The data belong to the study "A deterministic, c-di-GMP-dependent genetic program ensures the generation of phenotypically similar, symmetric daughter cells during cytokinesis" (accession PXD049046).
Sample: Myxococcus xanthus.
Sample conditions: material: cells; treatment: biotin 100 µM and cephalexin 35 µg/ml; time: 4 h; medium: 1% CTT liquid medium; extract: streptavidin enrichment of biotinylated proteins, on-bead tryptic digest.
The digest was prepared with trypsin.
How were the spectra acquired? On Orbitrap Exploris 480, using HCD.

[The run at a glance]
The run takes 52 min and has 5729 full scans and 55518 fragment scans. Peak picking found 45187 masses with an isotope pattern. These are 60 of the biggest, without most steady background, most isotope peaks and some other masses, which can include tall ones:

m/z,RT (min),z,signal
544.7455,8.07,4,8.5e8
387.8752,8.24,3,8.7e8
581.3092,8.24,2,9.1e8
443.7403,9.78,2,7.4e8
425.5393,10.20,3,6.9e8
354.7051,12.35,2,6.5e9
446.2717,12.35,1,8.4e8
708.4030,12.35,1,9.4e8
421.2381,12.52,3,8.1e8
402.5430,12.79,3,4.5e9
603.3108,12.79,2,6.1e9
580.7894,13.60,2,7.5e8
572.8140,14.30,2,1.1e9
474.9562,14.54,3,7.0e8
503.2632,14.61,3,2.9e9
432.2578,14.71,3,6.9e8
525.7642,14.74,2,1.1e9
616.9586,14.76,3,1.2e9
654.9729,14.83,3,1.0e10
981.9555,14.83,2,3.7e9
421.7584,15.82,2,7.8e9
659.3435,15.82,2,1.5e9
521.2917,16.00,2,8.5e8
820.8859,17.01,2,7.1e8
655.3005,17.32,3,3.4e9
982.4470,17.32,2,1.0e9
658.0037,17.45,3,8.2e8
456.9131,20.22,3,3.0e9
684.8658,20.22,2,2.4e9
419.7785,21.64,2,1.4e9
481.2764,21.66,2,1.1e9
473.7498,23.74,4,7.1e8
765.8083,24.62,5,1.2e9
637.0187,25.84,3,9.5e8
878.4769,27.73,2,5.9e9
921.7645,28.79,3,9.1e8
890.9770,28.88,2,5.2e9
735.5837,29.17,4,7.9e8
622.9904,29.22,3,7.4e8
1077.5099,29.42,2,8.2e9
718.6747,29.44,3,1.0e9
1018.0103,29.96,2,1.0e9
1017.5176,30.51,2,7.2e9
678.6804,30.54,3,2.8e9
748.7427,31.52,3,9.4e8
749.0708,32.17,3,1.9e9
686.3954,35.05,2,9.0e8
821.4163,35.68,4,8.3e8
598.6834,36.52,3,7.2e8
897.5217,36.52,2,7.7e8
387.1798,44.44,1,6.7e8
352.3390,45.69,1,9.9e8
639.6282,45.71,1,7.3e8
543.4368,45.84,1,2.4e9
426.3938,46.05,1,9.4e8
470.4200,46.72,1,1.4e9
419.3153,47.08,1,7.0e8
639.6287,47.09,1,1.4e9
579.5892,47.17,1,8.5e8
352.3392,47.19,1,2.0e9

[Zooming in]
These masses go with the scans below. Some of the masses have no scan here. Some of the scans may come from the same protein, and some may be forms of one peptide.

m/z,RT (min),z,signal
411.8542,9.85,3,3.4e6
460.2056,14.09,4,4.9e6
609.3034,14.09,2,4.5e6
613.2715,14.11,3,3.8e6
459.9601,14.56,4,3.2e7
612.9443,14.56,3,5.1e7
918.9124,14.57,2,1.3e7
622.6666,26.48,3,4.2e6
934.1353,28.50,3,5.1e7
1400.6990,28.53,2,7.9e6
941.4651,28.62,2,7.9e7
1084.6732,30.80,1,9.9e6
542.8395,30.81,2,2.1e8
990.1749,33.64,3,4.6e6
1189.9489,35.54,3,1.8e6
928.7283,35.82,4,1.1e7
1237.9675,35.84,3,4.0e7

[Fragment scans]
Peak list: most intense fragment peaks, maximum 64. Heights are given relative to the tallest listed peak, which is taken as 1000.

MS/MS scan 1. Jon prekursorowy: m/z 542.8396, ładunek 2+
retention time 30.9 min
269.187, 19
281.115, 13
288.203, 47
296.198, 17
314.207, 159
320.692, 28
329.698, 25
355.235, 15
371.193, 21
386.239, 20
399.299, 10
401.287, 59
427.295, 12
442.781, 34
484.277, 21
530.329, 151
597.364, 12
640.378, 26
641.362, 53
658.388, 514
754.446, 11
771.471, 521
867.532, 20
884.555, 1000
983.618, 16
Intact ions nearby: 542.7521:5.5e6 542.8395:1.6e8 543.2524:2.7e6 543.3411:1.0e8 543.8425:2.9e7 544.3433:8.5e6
Possible sequences:
1. TVLLQELIR | 0.99
Protein: ATP synthase subunit beta (atpD, Q1CX36)
Assigned peaks: y2 = 288.203, b3-H2O = 296.198, b3 = 314.207, y5-H2O(2+) = 320.692, y5(2+) = 329.698, int LLQ = 355.235, int LQE = 371.193, y6(2+) = 386.239, a4 = 399.299, y3 = 401.287, b4 = 427.295, y7(2+) = 442.781, int LLQE = 484.277, y4 = 530.329, y5-H2O = 640.378, y5-NH3 = 641.362, y5 = 658.388, y6-NH3 = 754.446, y6 = 771.471, y7-NH3 = 867.532, y7 = 884.555, y8 = 983.618

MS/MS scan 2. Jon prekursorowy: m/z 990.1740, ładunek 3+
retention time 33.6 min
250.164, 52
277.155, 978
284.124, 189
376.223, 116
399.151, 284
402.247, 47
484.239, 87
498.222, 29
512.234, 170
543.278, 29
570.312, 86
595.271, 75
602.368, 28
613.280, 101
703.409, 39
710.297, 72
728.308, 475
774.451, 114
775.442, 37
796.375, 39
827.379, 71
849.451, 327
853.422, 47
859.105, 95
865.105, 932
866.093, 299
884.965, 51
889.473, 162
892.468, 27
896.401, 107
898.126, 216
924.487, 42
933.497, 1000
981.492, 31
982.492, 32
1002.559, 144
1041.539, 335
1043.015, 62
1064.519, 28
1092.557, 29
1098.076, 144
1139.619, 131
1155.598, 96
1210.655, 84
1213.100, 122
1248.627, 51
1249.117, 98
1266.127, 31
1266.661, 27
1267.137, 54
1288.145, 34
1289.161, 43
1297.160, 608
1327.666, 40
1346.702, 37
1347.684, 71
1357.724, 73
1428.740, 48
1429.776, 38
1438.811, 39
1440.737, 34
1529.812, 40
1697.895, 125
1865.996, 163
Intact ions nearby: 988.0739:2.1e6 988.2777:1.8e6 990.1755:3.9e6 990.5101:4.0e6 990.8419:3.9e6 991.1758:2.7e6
Possible sequences:
1. IYVPADDLTDPAPATAFAHLDATTVLNR | 0.99
Protein: ATP synthase subunit beta (atpD, Q1CX36)
Assigned peaks: b2 = 277.155, int PAD = 284.124, b3 = 376.223, int PADD = 399.151, y3 = 402.247, int PADDL = 512.234, y10(2+) = 570.312, y5 = 602.368, int PADDLT = 613.280, y6 = 703.409, y7 = 774.451, y16(2+) = 849.451, y25(3+) = 865.105, y17(2+) = 884.965, y8 = 889.473, y26(3+) = 898.126, y18-H2O(2+) = 924.487, y18(2+) = 933.497, y19-NH3(2+) = 982.492, y9 = 1002.559, y20(2+) = 1041.539, y21(2+) = 1098.076, y10 = 1139.619, y22(2+) = 1155.598, y11 = 1210.655, y23(2+) = 1213.100, y24(2+) = 1248.627, y24(2+)+i = 1249.117, y25-H2O(2+) = 1288.145, y25(2+) = 1297.160, y26(2+) = 1346.702, y12 = 1357.724, y13 = 1428.740, y14 = 1529.812, y16 = 1697.895, y18 = 1865.996

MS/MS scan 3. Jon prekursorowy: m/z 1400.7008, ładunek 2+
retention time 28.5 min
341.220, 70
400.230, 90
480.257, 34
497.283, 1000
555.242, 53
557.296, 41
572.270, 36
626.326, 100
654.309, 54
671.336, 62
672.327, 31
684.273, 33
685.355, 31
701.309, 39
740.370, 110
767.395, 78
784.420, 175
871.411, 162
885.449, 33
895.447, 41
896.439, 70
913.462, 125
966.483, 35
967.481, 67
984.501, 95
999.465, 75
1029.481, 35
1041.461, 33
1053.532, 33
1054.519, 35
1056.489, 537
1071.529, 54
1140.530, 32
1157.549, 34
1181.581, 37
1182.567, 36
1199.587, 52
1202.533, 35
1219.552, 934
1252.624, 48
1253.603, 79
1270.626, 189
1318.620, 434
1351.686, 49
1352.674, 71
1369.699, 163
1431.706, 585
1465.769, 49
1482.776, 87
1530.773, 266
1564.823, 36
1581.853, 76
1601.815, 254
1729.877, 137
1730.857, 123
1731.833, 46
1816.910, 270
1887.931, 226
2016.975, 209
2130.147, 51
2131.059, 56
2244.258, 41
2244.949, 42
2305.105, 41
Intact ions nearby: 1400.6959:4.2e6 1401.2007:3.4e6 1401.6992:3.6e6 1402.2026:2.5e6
Possible sequences:
1. VIQTDNLEASQAVLVYGQMNEPPGAR | 0.99
Protein: ATP synthase subunit beta (atpD, Q1CX36)
Assigned peaks: b3 = 341.220, y4 = 400.230, y5-NH3 = 480.257, y5 = 497.283, b5 = 557.296, y6 = 626.326, b6-NH3 = 654.309, b6 = 671.336, y7 = 740.370, b7-NH3 = 767.395, b7 = 784.420, y8 = 871.411, b8-H2O = 895.447, b8-NH3 = 896.439, b8 = 913.462, b9-H2O = 966.483, b9-NH3 = 967.481, b9 = 984.501, y9 = 999.465, b10-H2O = 1053.532, y10 = 1056.489, b10 = 1071.529, b11-H2O = 1181.581, b11-NH3 = 1182.567, b11 = 1199.587, y11-NH3 = 1202.533, y11 = 1219.552, b12-H2O = 1252.624, b12-NH3 = 1253.603, b12 = 1270.626, y12 = 1318.620, b13-H2O = 1351.686, b13-NH3 = 1352.674, b13 = 1369.699, y13 = 1431.706, b14-NH3 = 1465.769, b14 = 1482.776, y14 = 1530.773, b15-NH3 = 1564.823, b15 = 1581.853, y15 = 1601.815, y16 = 1729.877, y17 = 1816.910, y18 = 1887.931, y19 = 2016.975

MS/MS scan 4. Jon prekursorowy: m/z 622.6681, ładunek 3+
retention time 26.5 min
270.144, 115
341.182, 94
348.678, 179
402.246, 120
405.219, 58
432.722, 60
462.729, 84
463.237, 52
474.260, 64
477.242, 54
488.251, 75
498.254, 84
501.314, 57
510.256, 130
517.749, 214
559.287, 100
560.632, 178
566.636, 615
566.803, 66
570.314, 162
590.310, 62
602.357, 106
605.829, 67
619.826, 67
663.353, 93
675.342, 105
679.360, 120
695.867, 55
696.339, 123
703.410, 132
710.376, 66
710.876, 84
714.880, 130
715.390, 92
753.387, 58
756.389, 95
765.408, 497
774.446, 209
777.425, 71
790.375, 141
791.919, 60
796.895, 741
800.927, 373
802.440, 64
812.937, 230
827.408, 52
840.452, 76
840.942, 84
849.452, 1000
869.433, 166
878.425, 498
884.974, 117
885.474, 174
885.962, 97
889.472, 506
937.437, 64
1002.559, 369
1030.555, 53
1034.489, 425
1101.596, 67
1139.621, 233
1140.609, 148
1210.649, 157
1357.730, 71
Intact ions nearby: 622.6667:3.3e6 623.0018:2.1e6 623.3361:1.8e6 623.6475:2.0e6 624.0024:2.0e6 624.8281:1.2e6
Against scan 2, the neutral mass is about 1102.52 Da lighter. Recurring here: that scan's y8, y9, y10, y10(2+), y11, y12, y16(2+) and y17(2+).
Possible sequences:
1. PAPATAFAHLDATTVLNR | 0.99
Protein: ATP synthase subunit beta (atpD, Q1CX36)
Assigned peaks: int PAT = 270.144, int APAT = 341.182, y3 = 402.246, b9(2+) = 432.722, int PATAF = 488.251, y4 = 501.314, int PATAFA = 559.287, y16(3+) = 566.636, y10(2+) = 570.314, y5 = 602.357, y11(2+) = 605.829, y12(2+) = 679.360, y6 = 703.410, y13(2+) = 714.880, y14(2+) = 765.408, y7 = 774.446, y15-H2O(2+) = 791.919, y15(2+) = 800.927, y16-H2O(2+) = 840.452, y16-NH3(2+) = 840.942, y16(2+) = 849.452, y17(2+) = 884.974, y17(2+)+i = 885.474, y8 = 889.472, y9 = 1002.559, y10 = 1139.621, y11 = 1210.649, y12 = 1357.730

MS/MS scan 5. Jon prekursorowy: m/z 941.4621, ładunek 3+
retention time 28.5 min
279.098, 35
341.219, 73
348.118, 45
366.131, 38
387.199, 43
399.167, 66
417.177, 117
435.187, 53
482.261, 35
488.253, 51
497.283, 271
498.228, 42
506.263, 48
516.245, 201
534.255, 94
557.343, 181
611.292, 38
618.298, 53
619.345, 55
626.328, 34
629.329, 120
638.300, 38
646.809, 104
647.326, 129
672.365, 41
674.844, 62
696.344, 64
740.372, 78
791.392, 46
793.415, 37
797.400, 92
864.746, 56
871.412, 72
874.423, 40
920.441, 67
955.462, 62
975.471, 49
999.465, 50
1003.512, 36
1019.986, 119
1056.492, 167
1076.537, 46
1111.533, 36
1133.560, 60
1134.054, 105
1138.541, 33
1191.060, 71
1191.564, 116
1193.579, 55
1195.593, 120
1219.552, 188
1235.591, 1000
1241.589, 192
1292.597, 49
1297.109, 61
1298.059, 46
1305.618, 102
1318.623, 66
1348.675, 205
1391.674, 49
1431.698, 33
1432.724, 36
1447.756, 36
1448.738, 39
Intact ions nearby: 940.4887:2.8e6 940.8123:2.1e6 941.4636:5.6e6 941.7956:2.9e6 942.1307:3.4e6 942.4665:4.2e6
Against scan 3, the neutral mass is about 21.98 Da heavier. Recurring here: that scan's y6, y7, y8, y9, y10, y11, y12 and y13. Shifted by that mass: that scan's b12 to 1292.597, b13 to 1391.674.
Possible sequences:
1. VIQTDNLEASQAVLVYGQMNEPPGAR with a sodium ion in place of a proton (+21.982 Da) (unlocalised) | 0.90
Protein: ATP synthase subunit beta (atpD, Q1CX36)
Assigned peaks: b3 = 341.219, y5 = 497.283, y6 = 626.328, y7 = 740.372, y8 = 871.412, y9 = 999.465, y19(2+) = 1019.986, y10 = 1056.492, y20(2+) = 1076.537, y21(2+) = 1133.560, y21(2+)+i = 1134.054, y22(2+) = 1191.060, y22(2+)+i = 1191.564, y11 = 1219.552, y23(2+) = 1241.589, b12 = 1292.597, y24-NH3(2+) = 1297.109, y24(2+) = 1305.618, y12 = 1318.623, b13 = 1391.674, y13 = 1431.698

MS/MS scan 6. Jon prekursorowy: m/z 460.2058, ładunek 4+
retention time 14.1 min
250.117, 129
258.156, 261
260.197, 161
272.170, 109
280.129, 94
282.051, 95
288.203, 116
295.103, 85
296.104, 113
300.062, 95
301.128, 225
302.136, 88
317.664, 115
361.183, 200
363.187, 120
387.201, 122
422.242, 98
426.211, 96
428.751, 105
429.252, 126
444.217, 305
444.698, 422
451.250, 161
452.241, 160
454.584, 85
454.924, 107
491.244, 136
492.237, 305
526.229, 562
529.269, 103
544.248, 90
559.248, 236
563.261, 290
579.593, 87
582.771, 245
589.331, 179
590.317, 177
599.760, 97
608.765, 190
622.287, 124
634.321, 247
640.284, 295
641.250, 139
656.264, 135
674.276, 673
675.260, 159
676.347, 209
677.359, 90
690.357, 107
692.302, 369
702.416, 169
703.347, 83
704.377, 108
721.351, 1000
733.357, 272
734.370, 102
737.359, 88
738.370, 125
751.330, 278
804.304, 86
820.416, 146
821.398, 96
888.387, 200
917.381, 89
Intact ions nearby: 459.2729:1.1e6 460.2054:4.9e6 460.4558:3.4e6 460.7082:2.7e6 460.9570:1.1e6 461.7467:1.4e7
Possible sequences:
1. TREGN[+0.9840]DLYHEMQDTK | 0.99
Protein: ATP synthase subunit beta (atpD, Q1CX36)
Assigned peaks: b2 = 258.156, b5(2+) = 280.129, int YH = 301.128, y3 = 363.187, b3 = 387.201, b4-H2O = 426.211, b4 = 444.217, y7(2+) = 444.698, y4 = 491.244, y8(2+) = 526.229, b9(2+) = 544.248, b5 = 559.248, y14(3+) = 579.593, y9(2+) = 582.771, b10-H2O(2+) = 599.760, b10(2+) = 608.765, y5 = 622.287, y10(2+) = 640.284, b6-H2O = 656.264, b6 = 674.276, y6 = 751.330, y7 = 888.387

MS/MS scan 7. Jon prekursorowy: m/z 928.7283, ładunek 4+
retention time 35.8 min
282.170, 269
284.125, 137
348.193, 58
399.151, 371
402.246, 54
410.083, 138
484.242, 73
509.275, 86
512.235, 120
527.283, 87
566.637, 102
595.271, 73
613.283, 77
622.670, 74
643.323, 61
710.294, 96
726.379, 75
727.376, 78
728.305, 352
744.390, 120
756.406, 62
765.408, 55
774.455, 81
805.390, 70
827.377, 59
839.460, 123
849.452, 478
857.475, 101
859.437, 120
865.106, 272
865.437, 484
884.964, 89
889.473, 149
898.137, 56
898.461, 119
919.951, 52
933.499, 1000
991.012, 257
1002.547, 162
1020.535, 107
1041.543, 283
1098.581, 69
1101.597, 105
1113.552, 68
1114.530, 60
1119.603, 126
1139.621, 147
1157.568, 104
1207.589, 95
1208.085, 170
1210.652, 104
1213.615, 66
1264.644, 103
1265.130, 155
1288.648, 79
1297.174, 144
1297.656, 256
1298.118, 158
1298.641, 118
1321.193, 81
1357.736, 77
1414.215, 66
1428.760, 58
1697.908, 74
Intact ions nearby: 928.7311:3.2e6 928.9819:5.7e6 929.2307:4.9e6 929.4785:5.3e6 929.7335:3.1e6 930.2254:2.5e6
Against scan 2, this peptide measures about 743.38 Da heavier. Recurring here: that scan's y16, y16(2+), y17(2+), y18(2+), y20(2+), y25(2+), y25(3+) and y26(3+). Shifted by that mass: scan 2's b2 to 1020.535 (b10 here), b3 to 1119.603 (b11 here).
Possible sequences:
1. GSITSVQAIYVPADDLTDPAPATAFAHLDATTVLNR | 0.99
Protein: ATP synthase subunit beta (atpD, Q1CX36)
Assigned peaks: int PAD = 284.125, int AIY = 348.193, int PADD = 399.151, y3 = 402.246, int PAPATA = 509.275, int PADDL = 512.235, b6-H2O = 527.283, y16(3+) = 566.637, int PADDLT = 613.283, y18(3+) = 622.670, b8-H2O = 726.379, b8-NH3 = 727.376, b8 = 744.390, y14-H2O(2+) = 756.406, y14(2+) = 765.408, y7 = 774.455, b9-H2O = 839.460, y16(2+) = 849.452, b9 = 857.475, y25(3+) = 865.106, y25(3+)+i = 865.437, y17(2+) = 884.964, y8 = 889.473, y26(3+) = 898.137, y18(2+) = 933.499, y19(2+) = 991.012, y9 = 1002.547, b10 = 1020.535, y20(2+) = 1041.543, b11-H2O = 1101.597, b11 = 1119.603, y10 = 1139.621, y11 = 1210.652, y25-NH3(2+) = 1288.648, y25(2+) = 1297.174, y12 = 1357.736, y13 = 1428.760, y16 = 1697.908

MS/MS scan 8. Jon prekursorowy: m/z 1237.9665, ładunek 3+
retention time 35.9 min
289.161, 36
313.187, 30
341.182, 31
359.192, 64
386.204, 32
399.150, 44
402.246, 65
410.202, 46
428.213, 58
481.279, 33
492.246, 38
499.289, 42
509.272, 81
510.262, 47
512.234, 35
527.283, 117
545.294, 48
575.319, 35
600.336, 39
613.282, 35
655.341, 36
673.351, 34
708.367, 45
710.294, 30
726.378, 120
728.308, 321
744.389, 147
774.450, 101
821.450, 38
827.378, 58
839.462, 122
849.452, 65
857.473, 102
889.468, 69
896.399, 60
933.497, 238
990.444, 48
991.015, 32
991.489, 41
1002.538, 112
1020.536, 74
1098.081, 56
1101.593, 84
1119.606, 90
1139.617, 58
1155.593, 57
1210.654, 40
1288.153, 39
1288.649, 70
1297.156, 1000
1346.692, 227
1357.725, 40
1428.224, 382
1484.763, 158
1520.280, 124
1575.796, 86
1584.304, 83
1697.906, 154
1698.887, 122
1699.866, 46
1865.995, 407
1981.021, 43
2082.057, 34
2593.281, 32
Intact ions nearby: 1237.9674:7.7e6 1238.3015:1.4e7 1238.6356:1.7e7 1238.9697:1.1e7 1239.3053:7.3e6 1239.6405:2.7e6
The same neutral mass as scan 7, at another charge and at about the same time. Shared peaks include that scan's y10, y11, y12, y16, y16(2+), y18(2+), y19(2+) and y25(2+).
Possible sequences:
1. GSITSVQAIYVPADDLTDPAPATAFAHLDATTVLNR | 0.99
Protein: ATP synthase subunit beta (atpD, Q1CX36)
Assigned peaks: y2 = 289.161, int QAI = 313.187, b4-H2O = 341.182, b4 = 359.192, int SVQA = 386.204, int PADD = 399.150, y3 = 402.246, b5-H2O = 428.213, int PAPATA = 509.272, int PADDL = 512.234, b6-H2O = 527.283, b6 = 545.294, int PADDLT = 613.282, b7-H2O = 655.341, b7 = 673.351, b8-H2O = 726.378, b8 = 744.389, y7 = 774.450, b9-H2O = 839.462, y16(2+) = 849.452, b9 = 857.473, y8 = 889.468, y18(2+) = 933.497, y19(2+) = 991.015, b10-H2O = 1002.538, b10 = 1020.536, y21(2+) = 1098.081, b11-H2O = 1101.593, b11 = 1119.606, y10 = 1139.617, y22(2+) = 1155.593, y11 = 1210.654, y25-H2O(2+) = 1288.153, y25-NH3(2+) = 1288.649, y25(2+) = 1297.156, y26(2+) = 1346.692, y12 = 1357.725, y27(2+) = 1428.224, y28(2+) = 1484.763, y29(2+) = 1520.280, y30-NH3(2+) = 1575.796, y30(2+) = 1584.304, y16 = 1697.906, y18 = 1865.995, y19 = 1981.021, y20 = 2082.057, y25 = 2593.281

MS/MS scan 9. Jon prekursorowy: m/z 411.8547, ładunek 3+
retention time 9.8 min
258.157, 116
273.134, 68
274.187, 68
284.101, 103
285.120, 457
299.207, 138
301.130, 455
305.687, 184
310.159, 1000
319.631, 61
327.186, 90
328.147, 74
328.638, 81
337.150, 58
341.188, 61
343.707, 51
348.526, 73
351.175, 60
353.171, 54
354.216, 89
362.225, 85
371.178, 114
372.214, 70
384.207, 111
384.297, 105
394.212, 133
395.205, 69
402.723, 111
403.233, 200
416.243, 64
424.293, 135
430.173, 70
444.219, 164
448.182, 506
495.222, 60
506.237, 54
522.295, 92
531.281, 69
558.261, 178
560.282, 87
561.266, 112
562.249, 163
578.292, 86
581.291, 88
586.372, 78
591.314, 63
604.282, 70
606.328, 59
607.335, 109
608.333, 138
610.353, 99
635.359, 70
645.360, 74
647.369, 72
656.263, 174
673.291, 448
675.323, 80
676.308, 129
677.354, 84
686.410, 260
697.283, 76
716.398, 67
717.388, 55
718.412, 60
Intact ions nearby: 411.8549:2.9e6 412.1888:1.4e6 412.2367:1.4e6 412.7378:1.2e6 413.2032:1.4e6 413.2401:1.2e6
Possible sequences:
1. TREGNDLYHE | 0.99
Protein: ATP synthase subunit beta (atpD, Q1CX36)
Assigned peaks: b2 = 258.157, y2 = 285.120, b6-H2O(2+) = 328.147, b6-NH3(2+) = 328.638, b6(2+) = 337.150, y3-H2O = 430.173, b4 = 444.219, y3 = 448.182, b5 = 558.261, y4 = 561.266, b6-NH3 = 656.263, b6 = 673.291

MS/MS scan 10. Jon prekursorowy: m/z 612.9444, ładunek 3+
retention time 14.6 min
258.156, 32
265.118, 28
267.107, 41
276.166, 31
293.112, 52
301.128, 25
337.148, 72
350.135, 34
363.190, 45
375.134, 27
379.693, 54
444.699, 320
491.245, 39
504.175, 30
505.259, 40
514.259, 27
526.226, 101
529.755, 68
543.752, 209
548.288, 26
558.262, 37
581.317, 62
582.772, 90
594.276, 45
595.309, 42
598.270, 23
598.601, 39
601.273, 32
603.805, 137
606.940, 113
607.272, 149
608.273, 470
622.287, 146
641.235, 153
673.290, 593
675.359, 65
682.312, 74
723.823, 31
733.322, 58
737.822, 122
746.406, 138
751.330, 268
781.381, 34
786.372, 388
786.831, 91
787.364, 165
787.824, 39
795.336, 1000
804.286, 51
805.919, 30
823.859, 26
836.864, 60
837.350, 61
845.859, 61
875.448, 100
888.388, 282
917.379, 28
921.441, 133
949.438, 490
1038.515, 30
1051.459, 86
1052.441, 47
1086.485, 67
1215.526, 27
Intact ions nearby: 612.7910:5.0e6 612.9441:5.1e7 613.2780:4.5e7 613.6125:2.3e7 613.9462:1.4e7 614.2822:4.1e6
Against scan 6, the neutral mass is about 0.98 Da lighter. Recurring here: that scan's y3, y4, y5, y6, y7, y7(2+), y8(2+) and y9(2+). Moved by the same mass, divided by the ion's charge: scan 6's b5 to 558.262, b6 to 673.290, b9(2+) to 543.752, b10(2+) to 608.273.
Possible sequences:
1. TREGNDLYHEMQDTK | 0.99
Protein: ATP synthase subunit beta (atpD, Q1CX36)
Assigned peaks: b2 = 258.156, int HE = 267.107, int YH = 301.128, b6(2+) = 337.148, y3 = 363.190, int MQD = 375.134, y7(2+) = 444.699, y4 = 491.245, int EMQD = 504.175, y8(2+) = 526.226, b9(2+) = 543.752, b5 = 558.262, y9(2+) = 582.772, precursor-H2O(3+) = 606.940, precursor-NH3(3+) = 607.272, b10(2+) = 608.273, y5 = 622.287, b6 = 673.290, y6-H2O = 733.322, b12(2+) = 737.822, y6 = 751.330, b7 = 786.372, b13(2+) = 795.336, b14-NH3(2+) = 837.350, b14(2+) = 845.859, y7 = 888.388, a8 = 921.441, b8 = 949.438, y8 = 1051.459
Probable co-eluting peptide: DAYEAAVTDAAK, charge 2, m/z 612.79; its peaks: b3 = 350.135, y5 = 505.259, y8 = 746.406, y9 = 875.448, y10 = 1038.515

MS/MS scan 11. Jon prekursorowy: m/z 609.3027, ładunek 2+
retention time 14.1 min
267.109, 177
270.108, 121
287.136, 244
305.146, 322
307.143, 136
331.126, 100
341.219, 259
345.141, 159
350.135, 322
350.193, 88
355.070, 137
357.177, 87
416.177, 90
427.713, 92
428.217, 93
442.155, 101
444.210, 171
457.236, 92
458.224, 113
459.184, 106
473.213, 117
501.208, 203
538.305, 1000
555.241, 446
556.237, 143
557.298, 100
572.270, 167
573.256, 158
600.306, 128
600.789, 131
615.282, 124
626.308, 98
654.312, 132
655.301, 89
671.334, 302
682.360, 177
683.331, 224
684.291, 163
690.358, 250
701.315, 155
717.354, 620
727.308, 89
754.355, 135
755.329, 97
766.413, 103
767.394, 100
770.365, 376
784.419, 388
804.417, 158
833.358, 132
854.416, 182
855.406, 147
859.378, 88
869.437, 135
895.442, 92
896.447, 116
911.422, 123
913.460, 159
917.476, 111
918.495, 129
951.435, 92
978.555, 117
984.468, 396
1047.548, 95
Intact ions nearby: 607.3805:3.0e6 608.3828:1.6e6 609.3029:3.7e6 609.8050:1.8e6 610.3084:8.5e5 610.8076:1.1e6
Relative to scan 3, this peptide measures about 1582.80 Da lighter. Shared peaks include that scan's b3, b5, b6, b7 and b8.
Possible sequences:
1. VIQTDNLEASQ | 0.99
Protein: ATP synthase subunit beta (atpD, Q1CX36)
Assigned peaks: y3-H2O = 287.136, y3 = 305.146, int TDN = 331.126, b3 = 341.219, int QTD = 345.141, int NLE = 357.177, y4-H2O = 416.177, int NLEA = 428.217, int TDNL = 444.210, int IQTD = 458.224, int QTDN = 459.184, b5 = 557.298, precursor-H2O(2+) = 600.306, precursor-NH3(2+) = 600.789, b6-NH3 = 654.312, b6 = 671.334, b7-H2O = 766.413, b7-NH3 = 767.394, b7 = 784.419, y8-H2O = 859.378, b8-H2O = 895.442, b8-NH3 = 896.447, b8 = 913.460

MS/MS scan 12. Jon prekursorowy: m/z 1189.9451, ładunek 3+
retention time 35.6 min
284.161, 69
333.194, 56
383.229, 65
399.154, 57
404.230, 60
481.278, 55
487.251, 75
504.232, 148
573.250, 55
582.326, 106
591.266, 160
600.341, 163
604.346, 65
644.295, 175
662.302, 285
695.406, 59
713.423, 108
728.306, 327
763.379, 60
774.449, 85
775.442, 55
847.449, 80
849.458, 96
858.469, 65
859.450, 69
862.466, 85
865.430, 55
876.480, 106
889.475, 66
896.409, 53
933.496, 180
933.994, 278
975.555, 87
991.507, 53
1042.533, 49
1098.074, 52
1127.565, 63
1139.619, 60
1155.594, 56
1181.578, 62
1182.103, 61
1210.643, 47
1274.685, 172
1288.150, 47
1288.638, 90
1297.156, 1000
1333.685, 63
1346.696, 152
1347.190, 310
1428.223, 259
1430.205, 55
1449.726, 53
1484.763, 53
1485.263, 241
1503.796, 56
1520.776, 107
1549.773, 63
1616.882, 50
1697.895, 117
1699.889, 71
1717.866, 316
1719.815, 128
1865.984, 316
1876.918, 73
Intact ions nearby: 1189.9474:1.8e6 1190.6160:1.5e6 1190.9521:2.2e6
Compared with scan 8, the neutral mass is about 144.06 Da lighter. Shared peaks include that scan's y18, y18(2+), y21(2+), y22(2+), y25(2+), y26(2+), y27(2+) and y28(2+). Moved by the same mass: scan 8's b9 to 713.423 (b7 here), b10 to 876.480 (b8 here), b11 to 975.555 (b9 here).
Possible sequences:
1. ITSVQAIYVPADDLTDPAPATAFAHLDATTVLNR | 0.90
Protein: ATP synthase subunit beta (atpD, Q1CX36)
Assigned peaks: b3-H2O = 284.161, b4-H2O = 383.229, int PADD = 399.154, b6-H2O = 582.326, b6 = 600.341, b7-H2O = 695.406, b7 = 713.423, y7 = 774.449, y16(2+) = 849.458, b8-H2O = 858.469, b8-NH3 = 859.450, b8 = 876.480, y8 = 889.475, y18(2+) = 933.496, y18(2+)+i = 933.994, b9 = 975.555, y21(2+) = 1098.074, y10 = 1139.619, y22(2+) = 1155.594, y11 = 1210.643, y25-H2O(2+) = 1288.150, y25-NH3(2+) = 1288.638, y25(2+) = 1297.156, y26(2+) = 1346.696, y26(2+)+i = 1347.190, y27(2+) = 1428.223, y28(2+) = 1484.763, y16 = 1697.895, y18 = 1865.984

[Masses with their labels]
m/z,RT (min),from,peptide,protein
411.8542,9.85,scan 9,TREGNDLYHE,atpD
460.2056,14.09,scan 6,TREGN[+0.9840]DLYHEMQDTK,atpD
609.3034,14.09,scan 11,VIQTDNLEASQ,atpD
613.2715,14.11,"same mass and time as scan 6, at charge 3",TREGN[+0.9840]DLYHEMQDTK,atpD
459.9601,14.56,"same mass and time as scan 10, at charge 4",TREGNDLYHEMQDTK,atpD
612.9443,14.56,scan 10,TREGNDLYHEMQDTK,atpD
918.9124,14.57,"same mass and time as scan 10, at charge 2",TREGNDLYHEMQDTK,atpD
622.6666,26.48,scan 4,PAPATAFAHLDATTVLNR,atpD
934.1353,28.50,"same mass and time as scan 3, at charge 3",VIQTDNLEASQAVLVYGQMNEPPGAR,atpD
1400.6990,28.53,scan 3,VIQTDNLEASQAVLVYGQMNEPPGAR,atpD
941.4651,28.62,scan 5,"VIQTDNLEASQAVLVYGQMNEPPGAR plus a sodium ion in place of a proton (+21.982 Da), site not determined",atpD
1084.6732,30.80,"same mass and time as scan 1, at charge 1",TVLLQELIR,atpD
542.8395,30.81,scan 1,TVLLQELIR,atpD
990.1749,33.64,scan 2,IYVPADDLTDPAPATAFAHLDATTVLNR,atpD
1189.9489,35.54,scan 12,ITSVQAIYVPADDLTDPAPATAFAHLDATTVLNR,atpD
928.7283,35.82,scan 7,GSITSVQAIYVPADDLTDPAPATAFAHLDATTVLNR,atpD
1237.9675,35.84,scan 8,GSITSVQAIYVPADDLTDPAPATAFAHLDATTVLNR,atpD

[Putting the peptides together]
- Scans 1, 2, 3, 4, 5, 6, 7, 8, 9, 10, 11 and 12: 9 peptides of ATP synthase subunit beta (atpD, Q1CX36). These scans cover residues 167-175, 194-234 and 307-342 of its 481 residues.